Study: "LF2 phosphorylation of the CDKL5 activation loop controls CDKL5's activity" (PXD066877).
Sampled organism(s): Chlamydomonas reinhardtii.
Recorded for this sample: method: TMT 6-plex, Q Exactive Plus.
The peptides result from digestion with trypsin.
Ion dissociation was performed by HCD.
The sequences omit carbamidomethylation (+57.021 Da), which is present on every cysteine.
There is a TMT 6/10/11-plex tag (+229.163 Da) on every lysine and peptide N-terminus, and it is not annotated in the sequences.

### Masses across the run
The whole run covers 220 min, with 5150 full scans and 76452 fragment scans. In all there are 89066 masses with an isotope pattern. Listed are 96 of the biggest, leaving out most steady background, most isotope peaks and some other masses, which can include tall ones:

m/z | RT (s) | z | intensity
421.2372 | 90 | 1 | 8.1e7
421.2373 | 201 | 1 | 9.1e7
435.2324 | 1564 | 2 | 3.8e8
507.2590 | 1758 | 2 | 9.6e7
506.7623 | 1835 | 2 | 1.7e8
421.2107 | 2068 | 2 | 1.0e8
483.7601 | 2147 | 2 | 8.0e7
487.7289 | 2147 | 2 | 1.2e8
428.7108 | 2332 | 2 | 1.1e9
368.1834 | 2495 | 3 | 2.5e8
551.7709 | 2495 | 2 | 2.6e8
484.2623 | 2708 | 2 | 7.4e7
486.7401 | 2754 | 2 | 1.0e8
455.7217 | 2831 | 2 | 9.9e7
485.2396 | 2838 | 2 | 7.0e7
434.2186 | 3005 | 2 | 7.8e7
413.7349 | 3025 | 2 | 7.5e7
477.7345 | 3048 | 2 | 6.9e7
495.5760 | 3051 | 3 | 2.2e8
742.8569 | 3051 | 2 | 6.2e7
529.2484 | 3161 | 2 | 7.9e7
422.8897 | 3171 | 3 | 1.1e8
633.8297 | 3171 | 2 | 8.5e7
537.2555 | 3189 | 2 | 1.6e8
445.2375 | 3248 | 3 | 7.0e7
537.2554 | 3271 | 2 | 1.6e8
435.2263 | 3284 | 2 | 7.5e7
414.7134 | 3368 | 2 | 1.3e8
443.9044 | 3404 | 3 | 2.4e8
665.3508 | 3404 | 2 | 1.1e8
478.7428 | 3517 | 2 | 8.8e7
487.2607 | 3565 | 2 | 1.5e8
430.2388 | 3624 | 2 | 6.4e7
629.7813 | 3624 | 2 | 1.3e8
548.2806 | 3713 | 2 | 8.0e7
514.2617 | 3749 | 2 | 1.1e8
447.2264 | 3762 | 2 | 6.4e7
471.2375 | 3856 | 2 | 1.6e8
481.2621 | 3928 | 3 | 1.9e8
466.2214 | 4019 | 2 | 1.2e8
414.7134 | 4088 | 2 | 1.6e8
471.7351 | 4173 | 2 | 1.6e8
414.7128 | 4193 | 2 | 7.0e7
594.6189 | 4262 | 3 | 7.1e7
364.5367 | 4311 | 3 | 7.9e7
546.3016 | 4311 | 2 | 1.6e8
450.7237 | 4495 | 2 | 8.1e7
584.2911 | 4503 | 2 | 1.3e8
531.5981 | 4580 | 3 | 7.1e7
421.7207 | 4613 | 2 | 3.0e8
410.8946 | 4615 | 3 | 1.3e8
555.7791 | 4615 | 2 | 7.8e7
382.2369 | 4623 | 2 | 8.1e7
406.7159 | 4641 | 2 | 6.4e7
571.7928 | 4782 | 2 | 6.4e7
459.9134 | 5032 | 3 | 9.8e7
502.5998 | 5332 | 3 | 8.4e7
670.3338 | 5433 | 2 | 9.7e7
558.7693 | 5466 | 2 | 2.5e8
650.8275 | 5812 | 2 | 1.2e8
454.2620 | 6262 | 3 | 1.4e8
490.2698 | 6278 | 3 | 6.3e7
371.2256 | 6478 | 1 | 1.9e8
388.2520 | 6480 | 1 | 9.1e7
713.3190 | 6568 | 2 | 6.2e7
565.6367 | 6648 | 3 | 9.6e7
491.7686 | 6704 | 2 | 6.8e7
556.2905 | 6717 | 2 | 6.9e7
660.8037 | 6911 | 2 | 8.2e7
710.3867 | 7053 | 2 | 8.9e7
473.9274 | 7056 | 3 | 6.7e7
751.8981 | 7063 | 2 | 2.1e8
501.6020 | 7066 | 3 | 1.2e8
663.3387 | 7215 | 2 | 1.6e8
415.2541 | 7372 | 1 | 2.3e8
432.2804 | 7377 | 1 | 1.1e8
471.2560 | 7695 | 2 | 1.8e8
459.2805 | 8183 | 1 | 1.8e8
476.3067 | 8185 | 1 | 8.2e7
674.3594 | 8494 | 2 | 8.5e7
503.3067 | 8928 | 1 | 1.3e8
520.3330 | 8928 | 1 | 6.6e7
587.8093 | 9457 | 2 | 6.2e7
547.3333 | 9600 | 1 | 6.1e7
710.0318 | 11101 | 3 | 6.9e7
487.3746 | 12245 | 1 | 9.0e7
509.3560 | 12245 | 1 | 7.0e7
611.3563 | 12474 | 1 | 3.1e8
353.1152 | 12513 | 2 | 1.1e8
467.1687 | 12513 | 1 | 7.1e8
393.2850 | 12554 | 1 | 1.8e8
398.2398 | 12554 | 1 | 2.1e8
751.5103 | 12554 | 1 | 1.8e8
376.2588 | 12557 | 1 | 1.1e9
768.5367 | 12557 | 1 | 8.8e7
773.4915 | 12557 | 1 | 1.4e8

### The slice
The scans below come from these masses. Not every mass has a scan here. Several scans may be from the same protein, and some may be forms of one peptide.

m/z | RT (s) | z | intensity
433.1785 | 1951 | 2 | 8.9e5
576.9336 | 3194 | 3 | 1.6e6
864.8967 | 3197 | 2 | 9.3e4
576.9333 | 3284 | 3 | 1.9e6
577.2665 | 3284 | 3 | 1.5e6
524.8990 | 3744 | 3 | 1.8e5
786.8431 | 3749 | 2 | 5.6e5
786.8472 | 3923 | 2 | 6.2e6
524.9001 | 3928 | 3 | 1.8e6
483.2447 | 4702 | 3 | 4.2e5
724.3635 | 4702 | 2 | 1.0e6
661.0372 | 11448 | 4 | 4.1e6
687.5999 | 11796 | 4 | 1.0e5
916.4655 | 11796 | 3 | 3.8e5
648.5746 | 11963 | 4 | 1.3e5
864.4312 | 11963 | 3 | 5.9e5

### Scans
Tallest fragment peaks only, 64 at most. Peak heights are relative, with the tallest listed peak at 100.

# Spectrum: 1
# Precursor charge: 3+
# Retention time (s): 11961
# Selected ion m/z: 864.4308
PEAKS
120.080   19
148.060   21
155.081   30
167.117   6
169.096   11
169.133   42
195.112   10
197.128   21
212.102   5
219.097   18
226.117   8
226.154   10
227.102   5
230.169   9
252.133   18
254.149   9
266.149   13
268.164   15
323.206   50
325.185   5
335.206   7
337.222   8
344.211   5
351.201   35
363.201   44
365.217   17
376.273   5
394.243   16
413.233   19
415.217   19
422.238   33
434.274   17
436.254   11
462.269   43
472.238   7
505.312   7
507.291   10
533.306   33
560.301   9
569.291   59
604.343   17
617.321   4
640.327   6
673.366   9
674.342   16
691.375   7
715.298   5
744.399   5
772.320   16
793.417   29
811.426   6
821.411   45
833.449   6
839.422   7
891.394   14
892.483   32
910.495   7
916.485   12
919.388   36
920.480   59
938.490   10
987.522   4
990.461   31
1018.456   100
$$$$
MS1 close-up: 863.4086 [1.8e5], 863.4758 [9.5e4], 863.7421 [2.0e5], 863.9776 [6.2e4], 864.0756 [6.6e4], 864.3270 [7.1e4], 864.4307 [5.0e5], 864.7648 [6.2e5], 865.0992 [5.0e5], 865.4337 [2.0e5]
First choice: GGS[+79.9663]FGGFVPPPAVAASAATAPGPVAE
Posterior probability: 99%
Protein: RING-type domain-containing protein (CHLRE_16g649150v5, A0A2K3CSP6)
What each peak is: 120.080 -> immonium F; 148.060 -> y1; 219.097 -> y2; 226.117 -> int APG; 230.169 -> tag ion; 252.133 -> int PGP; 254.149 -> int GPV; 266.149 -> int PPA; 268.164 -> int PAV; 325.185 -> int GPVA; 344.211 -> b2; 351.201 -> int PGPV; 363.201 -> int PPPA; 365.217 -> int PPAV; 413.233 -> b3-H3PO4; 415.217 -> y4; 422.238 -> int PGPVA; 436.254 -> int PPAVA; 462.269 -> int PPPAV; 472.238 -> y5; 507.291 -> int PPAVAA; 533.306 -> int PPPAVA; 560.301 -> b4-H3PO4; 569.291 -> y6; 617.321 -> b5-H3PO4; 640.327 -> y7; 674.342 -> b6-H3PO4; 715.298 -> b5; 772.320 -> b6; 821.411 -> b7-H3PO4; 891.394 -> a7; 919.388 -> b7; 920.480 -> b8-H3PO4; 990.461 -> a8; 1018.456 -> b8

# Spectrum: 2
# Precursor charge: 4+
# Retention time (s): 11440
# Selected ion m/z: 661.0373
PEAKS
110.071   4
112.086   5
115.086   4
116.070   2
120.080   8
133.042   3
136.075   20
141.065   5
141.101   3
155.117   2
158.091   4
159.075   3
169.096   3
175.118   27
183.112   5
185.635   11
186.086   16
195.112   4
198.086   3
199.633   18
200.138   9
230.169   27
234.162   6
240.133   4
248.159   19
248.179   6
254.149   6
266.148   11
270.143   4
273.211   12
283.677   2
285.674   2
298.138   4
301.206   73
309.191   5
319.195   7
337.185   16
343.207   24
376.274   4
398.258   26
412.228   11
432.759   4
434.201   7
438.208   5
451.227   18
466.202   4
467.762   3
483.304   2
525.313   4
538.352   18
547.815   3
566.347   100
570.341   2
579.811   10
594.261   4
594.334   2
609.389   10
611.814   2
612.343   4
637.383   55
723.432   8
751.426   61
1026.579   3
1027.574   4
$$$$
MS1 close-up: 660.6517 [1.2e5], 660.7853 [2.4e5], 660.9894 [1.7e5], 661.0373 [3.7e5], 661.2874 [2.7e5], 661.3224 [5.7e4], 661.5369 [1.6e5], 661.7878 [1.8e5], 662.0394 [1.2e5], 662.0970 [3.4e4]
First choice: none found

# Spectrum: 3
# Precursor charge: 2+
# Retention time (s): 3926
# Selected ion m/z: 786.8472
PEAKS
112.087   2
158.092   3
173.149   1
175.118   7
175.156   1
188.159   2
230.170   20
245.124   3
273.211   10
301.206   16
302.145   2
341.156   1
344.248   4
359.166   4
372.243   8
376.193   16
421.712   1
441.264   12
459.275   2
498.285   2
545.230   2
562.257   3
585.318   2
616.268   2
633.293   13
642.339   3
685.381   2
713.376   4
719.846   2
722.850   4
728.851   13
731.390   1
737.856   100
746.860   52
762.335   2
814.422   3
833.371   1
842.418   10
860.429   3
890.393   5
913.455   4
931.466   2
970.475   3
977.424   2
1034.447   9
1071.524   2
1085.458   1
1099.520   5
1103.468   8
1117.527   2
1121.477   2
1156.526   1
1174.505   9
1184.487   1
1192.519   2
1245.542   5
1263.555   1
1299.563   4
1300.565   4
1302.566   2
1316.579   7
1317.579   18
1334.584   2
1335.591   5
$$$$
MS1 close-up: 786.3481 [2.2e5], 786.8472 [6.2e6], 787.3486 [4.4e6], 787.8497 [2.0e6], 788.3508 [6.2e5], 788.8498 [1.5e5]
First choice: AAS[+79.9663]GSGAEAGEGGSR
Posterior probability: 99%
Protein: RING-type domain-containing protein (CHLRE_16g649150v5, A0A2K3CSP6)
What each peak is: 112.087 -> immonium R-NH3; 158.092 -> y1-NH3; 175.118 -> y1; 230.170 -> tag ion; 245.124 -> y2-NH3; 273.211 -> a1; 301.206 -> b1; 302.145 -> y3-NH3; 344.248 -> a2; 359.166 -> y4-NH3; 372.243 -> b2; 376.193 -> y4; 441.264 -> b3-H3PO4; 498.285 -> b4-H3PO4; 545.230 -> y6-NH3; 562.257 -> y6; 585.318 -> b5-H3PO4; 616.268 -> y7-NH3; 633.293 -> y7; 642.339 -> b6-H3PO4; 713.376 -> b7-H3PO4; 737.856 -> prec-H3PO4^2; 762.335 -> y8; 833.371 -> y9; 842.418 -> b8-H3PO4; 890.393 -> y10; 913.455 -> b9-H3PO4; 970.475 -> b10-H3PO4; 977.424 -> y11; 1034.447 -> y12; 1099.520 -> b11-H3PO4; 1103.468 -> y13-H3PO4; 1174.505 -> y14-H3PO4

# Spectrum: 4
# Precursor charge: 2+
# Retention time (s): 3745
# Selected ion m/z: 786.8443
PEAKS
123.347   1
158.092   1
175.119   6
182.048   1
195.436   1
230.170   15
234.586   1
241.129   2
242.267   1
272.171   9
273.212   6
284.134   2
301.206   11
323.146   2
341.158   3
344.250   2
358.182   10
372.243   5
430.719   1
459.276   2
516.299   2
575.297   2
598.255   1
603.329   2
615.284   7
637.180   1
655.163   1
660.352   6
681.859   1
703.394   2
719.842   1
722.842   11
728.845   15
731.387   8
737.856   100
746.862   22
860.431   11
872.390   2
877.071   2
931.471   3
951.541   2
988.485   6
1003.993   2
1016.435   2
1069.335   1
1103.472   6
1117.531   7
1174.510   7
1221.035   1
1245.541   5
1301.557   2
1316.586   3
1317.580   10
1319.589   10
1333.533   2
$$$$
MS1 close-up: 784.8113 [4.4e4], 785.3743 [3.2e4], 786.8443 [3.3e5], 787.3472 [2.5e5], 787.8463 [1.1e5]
The same precursor as scan 3, but 3 min earlier. A modification may sit on another residue here, which would move the fragments between the two sites. Recurring here: that scan's b1, b2 and y1.
First choice: AASGSGAEAGEGGS[+79.9663]R
Posterior probability: 99%
Protein: RING-type domain-containing protein (CHLRE_16g649150v5, A0A2K3CSP6)
What each peak is: 158.092 -> y1-NH3; 175.119 -> y1; 230.170 -> tag ion; 273.212 -> a1; 301.206 -> b1; 344.250 -> a2; 358.182 -> y4-H3PO4; 372.243 -> b2; 459.276 -> b3; 516.299 -> b4; 603.329 -> b5; 615.284 -> y7-H3PO4; 660.352 -> b6; 703.394 -> a7; 731.387 -> b7; 737.856 -> prec-H3PO4^2; 860.431 -> b8; 872.390 -> y10-H3PO4; 931.471 -> b9; 988.485 -> b10; 1016.435 -> y12-H3PO4; 1103.472 -> y13-H3PO4; 1117.531 -> b11; 1174.510 -> y14-H3PO4

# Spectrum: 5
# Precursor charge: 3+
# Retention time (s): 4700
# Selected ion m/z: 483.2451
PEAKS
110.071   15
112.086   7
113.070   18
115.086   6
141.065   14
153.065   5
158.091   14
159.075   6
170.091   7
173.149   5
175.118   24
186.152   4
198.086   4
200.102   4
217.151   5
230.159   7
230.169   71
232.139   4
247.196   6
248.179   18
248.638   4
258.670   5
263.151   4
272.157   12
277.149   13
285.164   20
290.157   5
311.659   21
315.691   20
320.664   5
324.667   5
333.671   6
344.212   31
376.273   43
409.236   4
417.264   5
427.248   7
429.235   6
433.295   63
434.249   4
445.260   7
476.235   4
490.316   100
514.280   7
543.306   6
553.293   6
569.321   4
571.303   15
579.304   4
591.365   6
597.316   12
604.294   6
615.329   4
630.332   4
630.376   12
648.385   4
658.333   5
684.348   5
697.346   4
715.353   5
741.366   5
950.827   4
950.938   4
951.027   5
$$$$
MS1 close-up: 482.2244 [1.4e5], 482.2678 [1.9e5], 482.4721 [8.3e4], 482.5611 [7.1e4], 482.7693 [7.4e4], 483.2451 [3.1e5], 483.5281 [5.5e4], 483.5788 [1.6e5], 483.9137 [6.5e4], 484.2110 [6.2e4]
First choice: NTS[+79.9663]TSGTGGK
Posterior probability: 55%
Lower-ranked matches: NTSTS[+79.9663]GTGGK - 20%; NTST[+79.9663]SGTGGK - 15%
Localization is not certain.
Protein: Uncharacterized protein (CHLRE_07g338200v5, A0A2K3DKC5)
What each peak is under the best match: 141.065 -> int GT-H2O; 159.075 -> int GT; 217.151 -> y2^2; 230.169 -> tag ion; 315.691 -> y5-H2O^2; 344.212 -> b1; 376.273 -> y1; 417.264 -> a2; 427.248 -> b2-H2O; 433.295 -> y2; 445.260 -> b2; 490.316 -> y3; 514.280 -> b3-H3PO4; 591.365 -> y4; 615.329 -> b4-H3PO4; 630.376 -> y5-H2O; 648.385 -> y5

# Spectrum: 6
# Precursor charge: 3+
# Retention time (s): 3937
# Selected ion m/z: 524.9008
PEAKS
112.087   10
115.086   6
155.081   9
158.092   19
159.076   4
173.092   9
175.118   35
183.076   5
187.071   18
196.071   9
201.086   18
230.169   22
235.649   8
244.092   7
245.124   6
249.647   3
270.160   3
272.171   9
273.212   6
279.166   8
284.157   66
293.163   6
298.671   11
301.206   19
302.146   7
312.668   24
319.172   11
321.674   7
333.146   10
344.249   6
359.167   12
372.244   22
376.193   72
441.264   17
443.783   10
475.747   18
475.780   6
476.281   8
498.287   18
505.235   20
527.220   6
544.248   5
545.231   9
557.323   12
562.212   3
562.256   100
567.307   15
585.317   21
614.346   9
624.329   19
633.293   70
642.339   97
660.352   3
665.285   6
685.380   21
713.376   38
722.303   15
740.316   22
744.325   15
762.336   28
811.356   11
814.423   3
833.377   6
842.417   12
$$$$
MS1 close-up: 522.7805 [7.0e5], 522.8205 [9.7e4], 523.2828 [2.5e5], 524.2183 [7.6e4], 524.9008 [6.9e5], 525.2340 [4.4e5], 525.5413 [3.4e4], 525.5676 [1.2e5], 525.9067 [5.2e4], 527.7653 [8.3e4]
The same neutral mass as scan 3, in a different charge state and at about the same time. The peaks in common include scan 3's b1, b2, y1, y4, y6, y7, y8 and y9.
First choice: AAS[+79.9663]GSGAEAGEGGSR
Posterior probability: 99%
Protein: RING-type domain-containing protein (CHLRE_16g649150v5, A0A2K3CSP6)
What each peak is: 112.087 -> immonium R-NH3; 158.092 -> y1-NH3; 159.076 -> int GE-CO; 173.092 -> int AE-CO; 175.118 -> y1; 183.076 -> int AE-H2O; 187.071 -> int GE; 201.086 -> int AE; 230.169 -> tag ion; 244.092 -> int GEG; 245.124 -> y2-NH3; 273.212 -> a1; 301.206 -> b1; 302.146 -> y3-NH3; 319.172 -> y3; 344.249 -> a2; 359.167 -> y4-NH3; 372.244 -> b2; 376.193 -> y4; 441.264 -> b3-H3PO4; 498.287 -> b4-H3PO4; 505.235 -> y5; 544.248 -> y6-H2O; 545.231 -> y6-NH3; 562.256 -> y6; 585.317 -> b5-H3PO4; 633.293 -> y7; 642.339 -> b6-H3PO4; 665.285 -> b5-H2O; 713.376 -> b7-H3PO4; 722.303 -> b6-H2O; 740.316 -> b6; 744.325 -> y8-H2O; 762.336 -> y8; 811.356 -> b7; 833.377 -> y9; 842.417 -> b8-H3PO4

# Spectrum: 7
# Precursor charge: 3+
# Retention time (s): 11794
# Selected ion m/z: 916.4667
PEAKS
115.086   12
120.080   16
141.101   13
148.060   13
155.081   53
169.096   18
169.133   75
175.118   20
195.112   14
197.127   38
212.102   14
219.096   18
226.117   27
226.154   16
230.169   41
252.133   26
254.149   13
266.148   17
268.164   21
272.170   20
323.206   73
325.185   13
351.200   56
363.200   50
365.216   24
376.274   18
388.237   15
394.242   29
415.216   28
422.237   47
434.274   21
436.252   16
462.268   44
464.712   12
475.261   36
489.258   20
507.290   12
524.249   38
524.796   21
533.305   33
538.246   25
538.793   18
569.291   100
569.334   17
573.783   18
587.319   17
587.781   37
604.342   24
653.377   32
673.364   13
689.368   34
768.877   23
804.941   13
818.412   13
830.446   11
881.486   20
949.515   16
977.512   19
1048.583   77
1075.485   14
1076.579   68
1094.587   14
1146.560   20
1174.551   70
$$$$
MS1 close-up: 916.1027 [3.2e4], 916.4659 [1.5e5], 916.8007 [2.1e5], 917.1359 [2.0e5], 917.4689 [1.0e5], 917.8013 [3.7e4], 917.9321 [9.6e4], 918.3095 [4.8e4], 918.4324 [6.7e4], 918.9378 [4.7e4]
Compared with scan 1, the neutral mass is about 156.11 Da heavier. Recurring here: that scan's y1, y2, y4 and y6. Shifted by that mass: scan 1's b7 to 1075.485 (b8 here), b8 to 1174.551 (b9 here).
First choice: RGGS[+79.9663]FGGFVPPPAVAASAATAPGPVAE
Posterior probability: 90%
Protein: RING-type domain-containing protein (CHLRE_16g649150v5, A0A2K3CSP6)
What each peak is: 120.080 -> immonium F; 148.060 -> y1; 219.096 -> y2; 226.117 -> int APG; 230.169 -> tag ion; 252.133 -> int PGP; 254.149 -> int GPV; 266.148 -> int PPA; 268.164 -> int PAV; 325.185 -> int GPVA; 351.200 -> int PGPV; 363.200 -> int PPPA; 365.216 -> int PPAV; 415.216 -> y4; 422.237 -> int PGPVA; 436.252 -> int PPAVA; 462.268 -> int PPPAV; 464.712 -> b7^2; 489.258 -> b8-H3PO4^2; 507.290 -> int PPAVAA; 533.305 -> int PPPAVA; 538.246 -> b8^2; 538.793 -> b9-H3PO4^2; 569.291 -> y6; 569.334 -> b4-H3PO4; 587.319 -> b10-H3PO4^2; 587.781 -> b9^2; 768.877 -> b13^2; 804.941 -> b15-H3PO4^2; 818.412 -> b14^2; 830.446 -> b7-H3PO4; 977.512 -> b8-H3PO4; 1075.485 -> b8; 1076.579 -> b9-H3PO4; 1146.560 -> a9; 1174.551 -> b9

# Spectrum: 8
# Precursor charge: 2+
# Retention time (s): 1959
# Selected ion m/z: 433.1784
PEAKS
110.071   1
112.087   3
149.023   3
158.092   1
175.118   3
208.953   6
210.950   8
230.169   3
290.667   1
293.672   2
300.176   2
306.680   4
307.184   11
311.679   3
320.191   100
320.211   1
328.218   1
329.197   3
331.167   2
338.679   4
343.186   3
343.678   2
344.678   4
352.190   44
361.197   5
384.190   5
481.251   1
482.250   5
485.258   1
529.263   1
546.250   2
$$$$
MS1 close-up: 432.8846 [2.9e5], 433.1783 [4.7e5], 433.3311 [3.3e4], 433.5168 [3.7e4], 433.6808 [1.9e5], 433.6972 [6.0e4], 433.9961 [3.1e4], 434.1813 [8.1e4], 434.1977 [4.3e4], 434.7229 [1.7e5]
First choice: unassigned

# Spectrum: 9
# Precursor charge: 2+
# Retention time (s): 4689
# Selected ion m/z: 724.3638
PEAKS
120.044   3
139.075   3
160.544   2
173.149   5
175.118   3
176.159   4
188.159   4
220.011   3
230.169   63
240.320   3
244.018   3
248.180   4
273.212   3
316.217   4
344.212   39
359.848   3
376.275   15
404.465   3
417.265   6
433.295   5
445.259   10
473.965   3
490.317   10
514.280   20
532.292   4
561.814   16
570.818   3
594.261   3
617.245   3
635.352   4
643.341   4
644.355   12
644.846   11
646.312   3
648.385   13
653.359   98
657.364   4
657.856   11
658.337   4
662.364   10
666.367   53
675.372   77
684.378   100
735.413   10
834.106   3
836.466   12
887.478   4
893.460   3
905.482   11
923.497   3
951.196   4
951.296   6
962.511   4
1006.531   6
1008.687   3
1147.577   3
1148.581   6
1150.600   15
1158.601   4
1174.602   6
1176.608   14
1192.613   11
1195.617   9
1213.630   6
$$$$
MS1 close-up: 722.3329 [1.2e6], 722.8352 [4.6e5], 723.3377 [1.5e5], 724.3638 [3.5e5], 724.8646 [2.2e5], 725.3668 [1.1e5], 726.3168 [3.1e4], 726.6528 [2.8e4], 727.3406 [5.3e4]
First choice: NTS[+79.9663]TSGTGGK
Posterior probability: 85%
Lower-ranked matches: NTST[+79.9663]SGTGGK - 10%
Localization is not certain.
Protein: Uncharacterized protein (CHLRE_07g338200v5, A0A2K3DKC5)
What each peak is under the best match: 230.169 -> tag ion; 316.217 -> a1; 344.212 -> b1; 376.275 -> y1; 417.265 -> a2; 433.295 -> y2; 445.259 -> b2; 490.317 -> y3; 514.280 -> b3-H3PO4; 648.385 -> y5; 675.372 -> prec-H3PO4^2; 735.413 -> y6; 836.466 -> y7; 905.482 -> y8-H3PO4; 1006.531 -> y9-H3PO4

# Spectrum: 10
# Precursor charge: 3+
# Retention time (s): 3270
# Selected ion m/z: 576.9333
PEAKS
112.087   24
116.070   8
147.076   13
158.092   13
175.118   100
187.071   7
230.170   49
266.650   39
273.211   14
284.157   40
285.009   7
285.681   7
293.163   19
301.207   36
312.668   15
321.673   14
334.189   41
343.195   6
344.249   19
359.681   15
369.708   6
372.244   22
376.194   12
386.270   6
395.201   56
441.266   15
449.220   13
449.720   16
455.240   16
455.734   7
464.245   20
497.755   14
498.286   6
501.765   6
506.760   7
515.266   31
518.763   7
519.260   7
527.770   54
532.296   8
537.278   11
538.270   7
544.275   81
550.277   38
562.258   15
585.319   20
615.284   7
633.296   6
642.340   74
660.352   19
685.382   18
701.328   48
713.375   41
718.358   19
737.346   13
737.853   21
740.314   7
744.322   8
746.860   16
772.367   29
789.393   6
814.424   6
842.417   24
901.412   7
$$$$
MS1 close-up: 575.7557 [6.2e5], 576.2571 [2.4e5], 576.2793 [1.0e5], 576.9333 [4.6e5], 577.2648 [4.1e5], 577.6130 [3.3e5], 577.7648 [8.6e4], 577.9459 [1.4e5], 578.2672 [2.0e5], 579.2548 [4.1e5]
Compared with scan 6, this peptide measures about 156.10 Da heavier. The peaks in common include scan 6's b1, b2, b6 and y1. Shifted by that mass: that scan's y4 to 532.296 (y5 here), y6 to 718.358 (y7 here), y7 to 789.393 (y8 here).
First choice: AAS[+79.9663]GSGAEAGEGGSRR
Posterior probability: 70%
Lower-ranked matches: AASGS[+79.9663]GAEAGEGGSRR - 25%
Localization is not certain.
Protein: RING-type domain-containing protein (CHLRE_16g649150v5, A0A2K3CSP6)
What each peak is under the best match: 112.087 -> immonium R-NH3; 158.092 -> y1-NH3; 175.118 -> y1; 187.071 -> int GE; 230.170 -> tag ion; 266.650 -> y5^2; 273.211 -> a1; 301.207 -> b1; 344.249 -> a2; 359.681 -> y7^2; 372.244 -> b2; 395.201 -> y8^2; 441.266 -> b3-H3PO4; 498.286 -> b4-H3PO4; 515.266 -> y5-NH3; 532.296 -> y5; 544.275 -> prec-H3PO4^3; 585.319 -> b5-H3PO4; 642.340 -> b6-H3PO4; 701.328 -> y7-NH3; 713.375 -> b7-H3PO4; 718.358 -> y7; 740.314 -> b6; 772.367 -> y8-NH3; 789.393 -> y8; 842.417 -> b8-H3PO4; 901.412 -> y9-NH3

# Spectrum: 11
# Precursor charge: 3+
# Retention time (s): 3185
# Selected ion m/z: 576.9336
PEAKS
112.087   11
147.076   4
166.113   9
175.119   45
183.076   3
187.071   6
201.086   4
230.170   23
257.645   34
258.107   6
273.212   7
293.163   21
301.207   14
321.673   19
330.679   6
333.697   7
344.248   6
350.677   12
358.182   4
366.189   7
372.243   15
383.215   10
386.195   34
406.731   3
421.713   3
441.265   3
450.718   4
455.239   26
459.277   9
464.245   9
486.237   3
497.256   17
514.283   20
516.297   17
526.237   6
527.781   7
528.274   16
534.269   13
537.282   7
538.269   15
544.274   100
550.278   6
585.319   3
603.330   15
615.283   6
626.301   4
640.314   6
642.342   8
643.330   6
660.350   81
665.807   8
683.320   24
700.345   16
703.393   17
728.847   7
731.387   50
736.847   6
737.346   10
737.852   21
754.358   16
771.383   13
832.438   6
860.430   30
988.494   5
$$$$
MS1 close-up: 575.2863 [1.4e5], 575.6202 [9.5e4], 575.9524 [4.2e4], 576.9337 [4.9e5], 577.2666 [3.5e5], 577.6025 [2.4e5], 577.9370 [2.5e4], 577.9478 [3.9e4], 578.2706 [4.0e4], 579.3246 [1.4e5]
Compared with scan 6, the neutral mass is about 156.10 Da heavier. The peaks in common include that scan's b1, b2 and y1.
First choice: AASGSGAEAGEGGS[+79.9663]RR
Posterior probability: 99%
Protein: RING-type domain-containing protein (CHLRE_16g649150v5, A0A2K3CSP6)
What each peak is: 112.087 -> immonium R-NH3; 166.113 -> y2^2; 175.119 -> y1; 183.076 -> int AE-H2O; 187.071 -> int GE; 201.086 -> int AE; 230.170 -> tag ion; 257.645 -> y5-H3PO4^2; 258.107 -> int GAE; 273.212 -> a1; 301.207 -> b1; 344.248 -> a2; 350.677 -> y7-H3PO4^2; 372.243 -> b2; 386.195 -> y8-H3PO4^2; 441.265 -> b3-H2O; 450.718 -> y9-H3PO4^2; 459.277 -> b3; 486.237 -> y10-H3PO4^2; 514.283 -> y5-H3PO4; 516.297 -> b4; 544.274 -> prec-H3PO4^3; 585.319 -> b5-H2O; 603.330 -> b5; 642.342 -> b6-H2O; 643.330 -> y6-H3PO4; 660.350 -> b6; 665.807 -> y15-H3PO4^2; 700.345 -> y7-H3PO4; 703.393 -> a7; 728.847 -> b15-H3PO4^2; 731.387 -> b7; 771.383 -> y8-H3PO4; 832.438 -> a8; 860.430 -> b8; 988.494 -> b10

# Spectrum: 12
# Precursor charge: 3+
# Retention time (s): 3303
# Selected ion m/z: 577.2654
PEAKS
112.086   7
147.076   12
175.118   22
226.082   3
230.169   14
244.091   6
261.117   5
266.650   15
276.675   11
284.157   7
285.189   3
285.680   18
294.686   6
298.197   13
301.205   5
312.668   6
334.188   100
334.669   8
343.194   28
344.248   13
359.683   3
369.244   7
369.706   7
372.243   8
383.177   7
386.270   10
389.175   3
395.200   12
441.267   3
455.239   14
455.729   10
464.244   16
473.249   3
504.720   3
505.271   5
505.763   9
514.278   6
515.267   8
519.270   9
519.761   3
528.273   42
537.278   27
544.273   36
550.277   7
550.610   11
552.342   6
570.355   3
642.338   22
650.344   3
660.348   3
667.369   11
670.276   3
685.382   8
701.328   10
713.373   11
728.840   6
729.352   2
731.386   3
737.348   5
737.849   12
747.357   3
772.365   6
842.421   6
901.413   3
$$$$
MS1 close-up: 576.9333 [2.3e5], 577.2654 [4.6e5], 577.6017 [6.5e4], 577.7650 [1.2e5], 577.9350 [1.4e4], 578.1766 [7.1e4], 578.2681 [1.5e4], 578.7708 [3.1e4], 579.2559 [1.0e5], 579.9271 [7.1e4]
First choice: AAS[+79.9663]GSGAEAGEGGSRR at M+1
Posterior probability: 50%
Lower-ranked matches: AASGS[+79.9663]GAEAGEGGSRR at M+1 - 35%
Localization is not certain.
Protein: RING-type domain-containing protein (CHLRE_16g649150v5, A0A2K3CSP6)
What each peak is under the best match: 112.086 -> immonium R-NH3; 175.118 -> y1; 226.082 -> int GEG-H2O; 230.169 -> tag ion; 244.091 -> int GEG; 266.650 -> y5^2; 301.205 -> b1; 344.248 -> a2; 359.683 -> y7^2; 372.243 -> b2; 395.200 -> y8^2; 441.267 -> b3-H3PO4; 514.278 -> y5-H2O; 515.267 -> y5-NH3; 544.273 -> prec-H3PO4^3; 642.338 -> b6-H3PO4; 670.276 -> y14-H2O^2; 701.328 -> y7-NH3; 713.373 -> b7-H3PO4; 772.365 -> y8-NH3; 842.421 -> b8-H3PO4; 901.413 -> y9-NH3

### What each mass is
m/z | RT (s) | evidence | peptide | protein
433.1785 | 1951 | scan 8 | unknown | -
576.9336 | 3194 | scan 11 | AASGSGAEAGEGGS[+79.9663]RR | RING-type domain-containing protein (A0A2K3CSP6)
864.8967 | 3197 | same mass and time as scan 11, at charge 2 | AASGSGAEAGEGGS[+79.9663]RR | RING-type domain-containing protein (A0A2K3CSP6)
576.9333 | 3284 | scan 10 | AAS[+79.9663]GSGAEAGEGGSRR (site uncertain) | RING-type domain-containing protein (A0A2K3CSP6)
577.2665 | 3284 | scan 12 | AAS[+79.9663]GSGAEAGEGGSRR at M+1 (site uncertain) | RING-type domain-containing protein (A0A2K3CSP6)
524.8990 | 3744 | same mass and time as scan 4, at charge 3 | AASGSGAEAGEGGS[+79.9663]R | RING-type domain-containing protein (A0A2K3CSP6)
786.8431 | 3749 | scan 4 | AASGSGAEAGEGGS[+79.9663]R | RING-type domain-containing protein (A0A2K3CSP6)
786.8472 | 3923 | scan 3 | AAS[+79.9663]GSGAEAGEGGSR | RING-type domain-containing protein (A0A2K3CSP6)
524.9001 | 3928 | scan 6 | AAS[+79.9663]GSGAEAGEGGSR | RING-type domain-containing protein (A0A2K3CSP6)
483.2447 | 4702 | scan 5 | NTS[+79.9663]TSGTGGK (site uncertain) | Uncharacterized protein (A0A2K3DKC5)
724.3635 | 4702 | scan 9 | NTS[+79.9663]TSGTGGK (site uncertain) | Uncharacterized protein (A0A2K3DKC5)
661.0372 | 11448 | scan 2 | unknown | -
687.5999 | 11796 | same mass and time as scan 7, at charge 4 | RGGS[+79.9663]FGGFVPPPAVAASAATAPGPVAE | RING-type domain-containing protein (A0A2K3CSP6)
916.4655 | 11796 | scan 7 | RGGS[+79.9663]FGGFVPPPAVAASAATAPGPVAE | RING-type domain-containing protein (A0A2K3CSP6)
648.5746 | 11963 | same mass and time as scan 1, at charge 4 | GGS[+79.9663]FGGFVPPPAVAASAATAPGPVAE | RING-type domain-containing protein (A0A2K3CSP6)
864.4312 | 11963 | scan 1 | GGS[+79.9663]FGGFVPPPAVAASAATAPGPVAE | RING-type domain-containing protein (A0A2K3CSP6)

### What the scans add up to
- Scans 1, 3, 4, 6, 7, 10, 11 and 12: 4 peptides of RING-type domain-containing protein (CHLRE_16g649150v5, A0A2K3CSP6). These scans cover residues 516-557 of its 649 residues.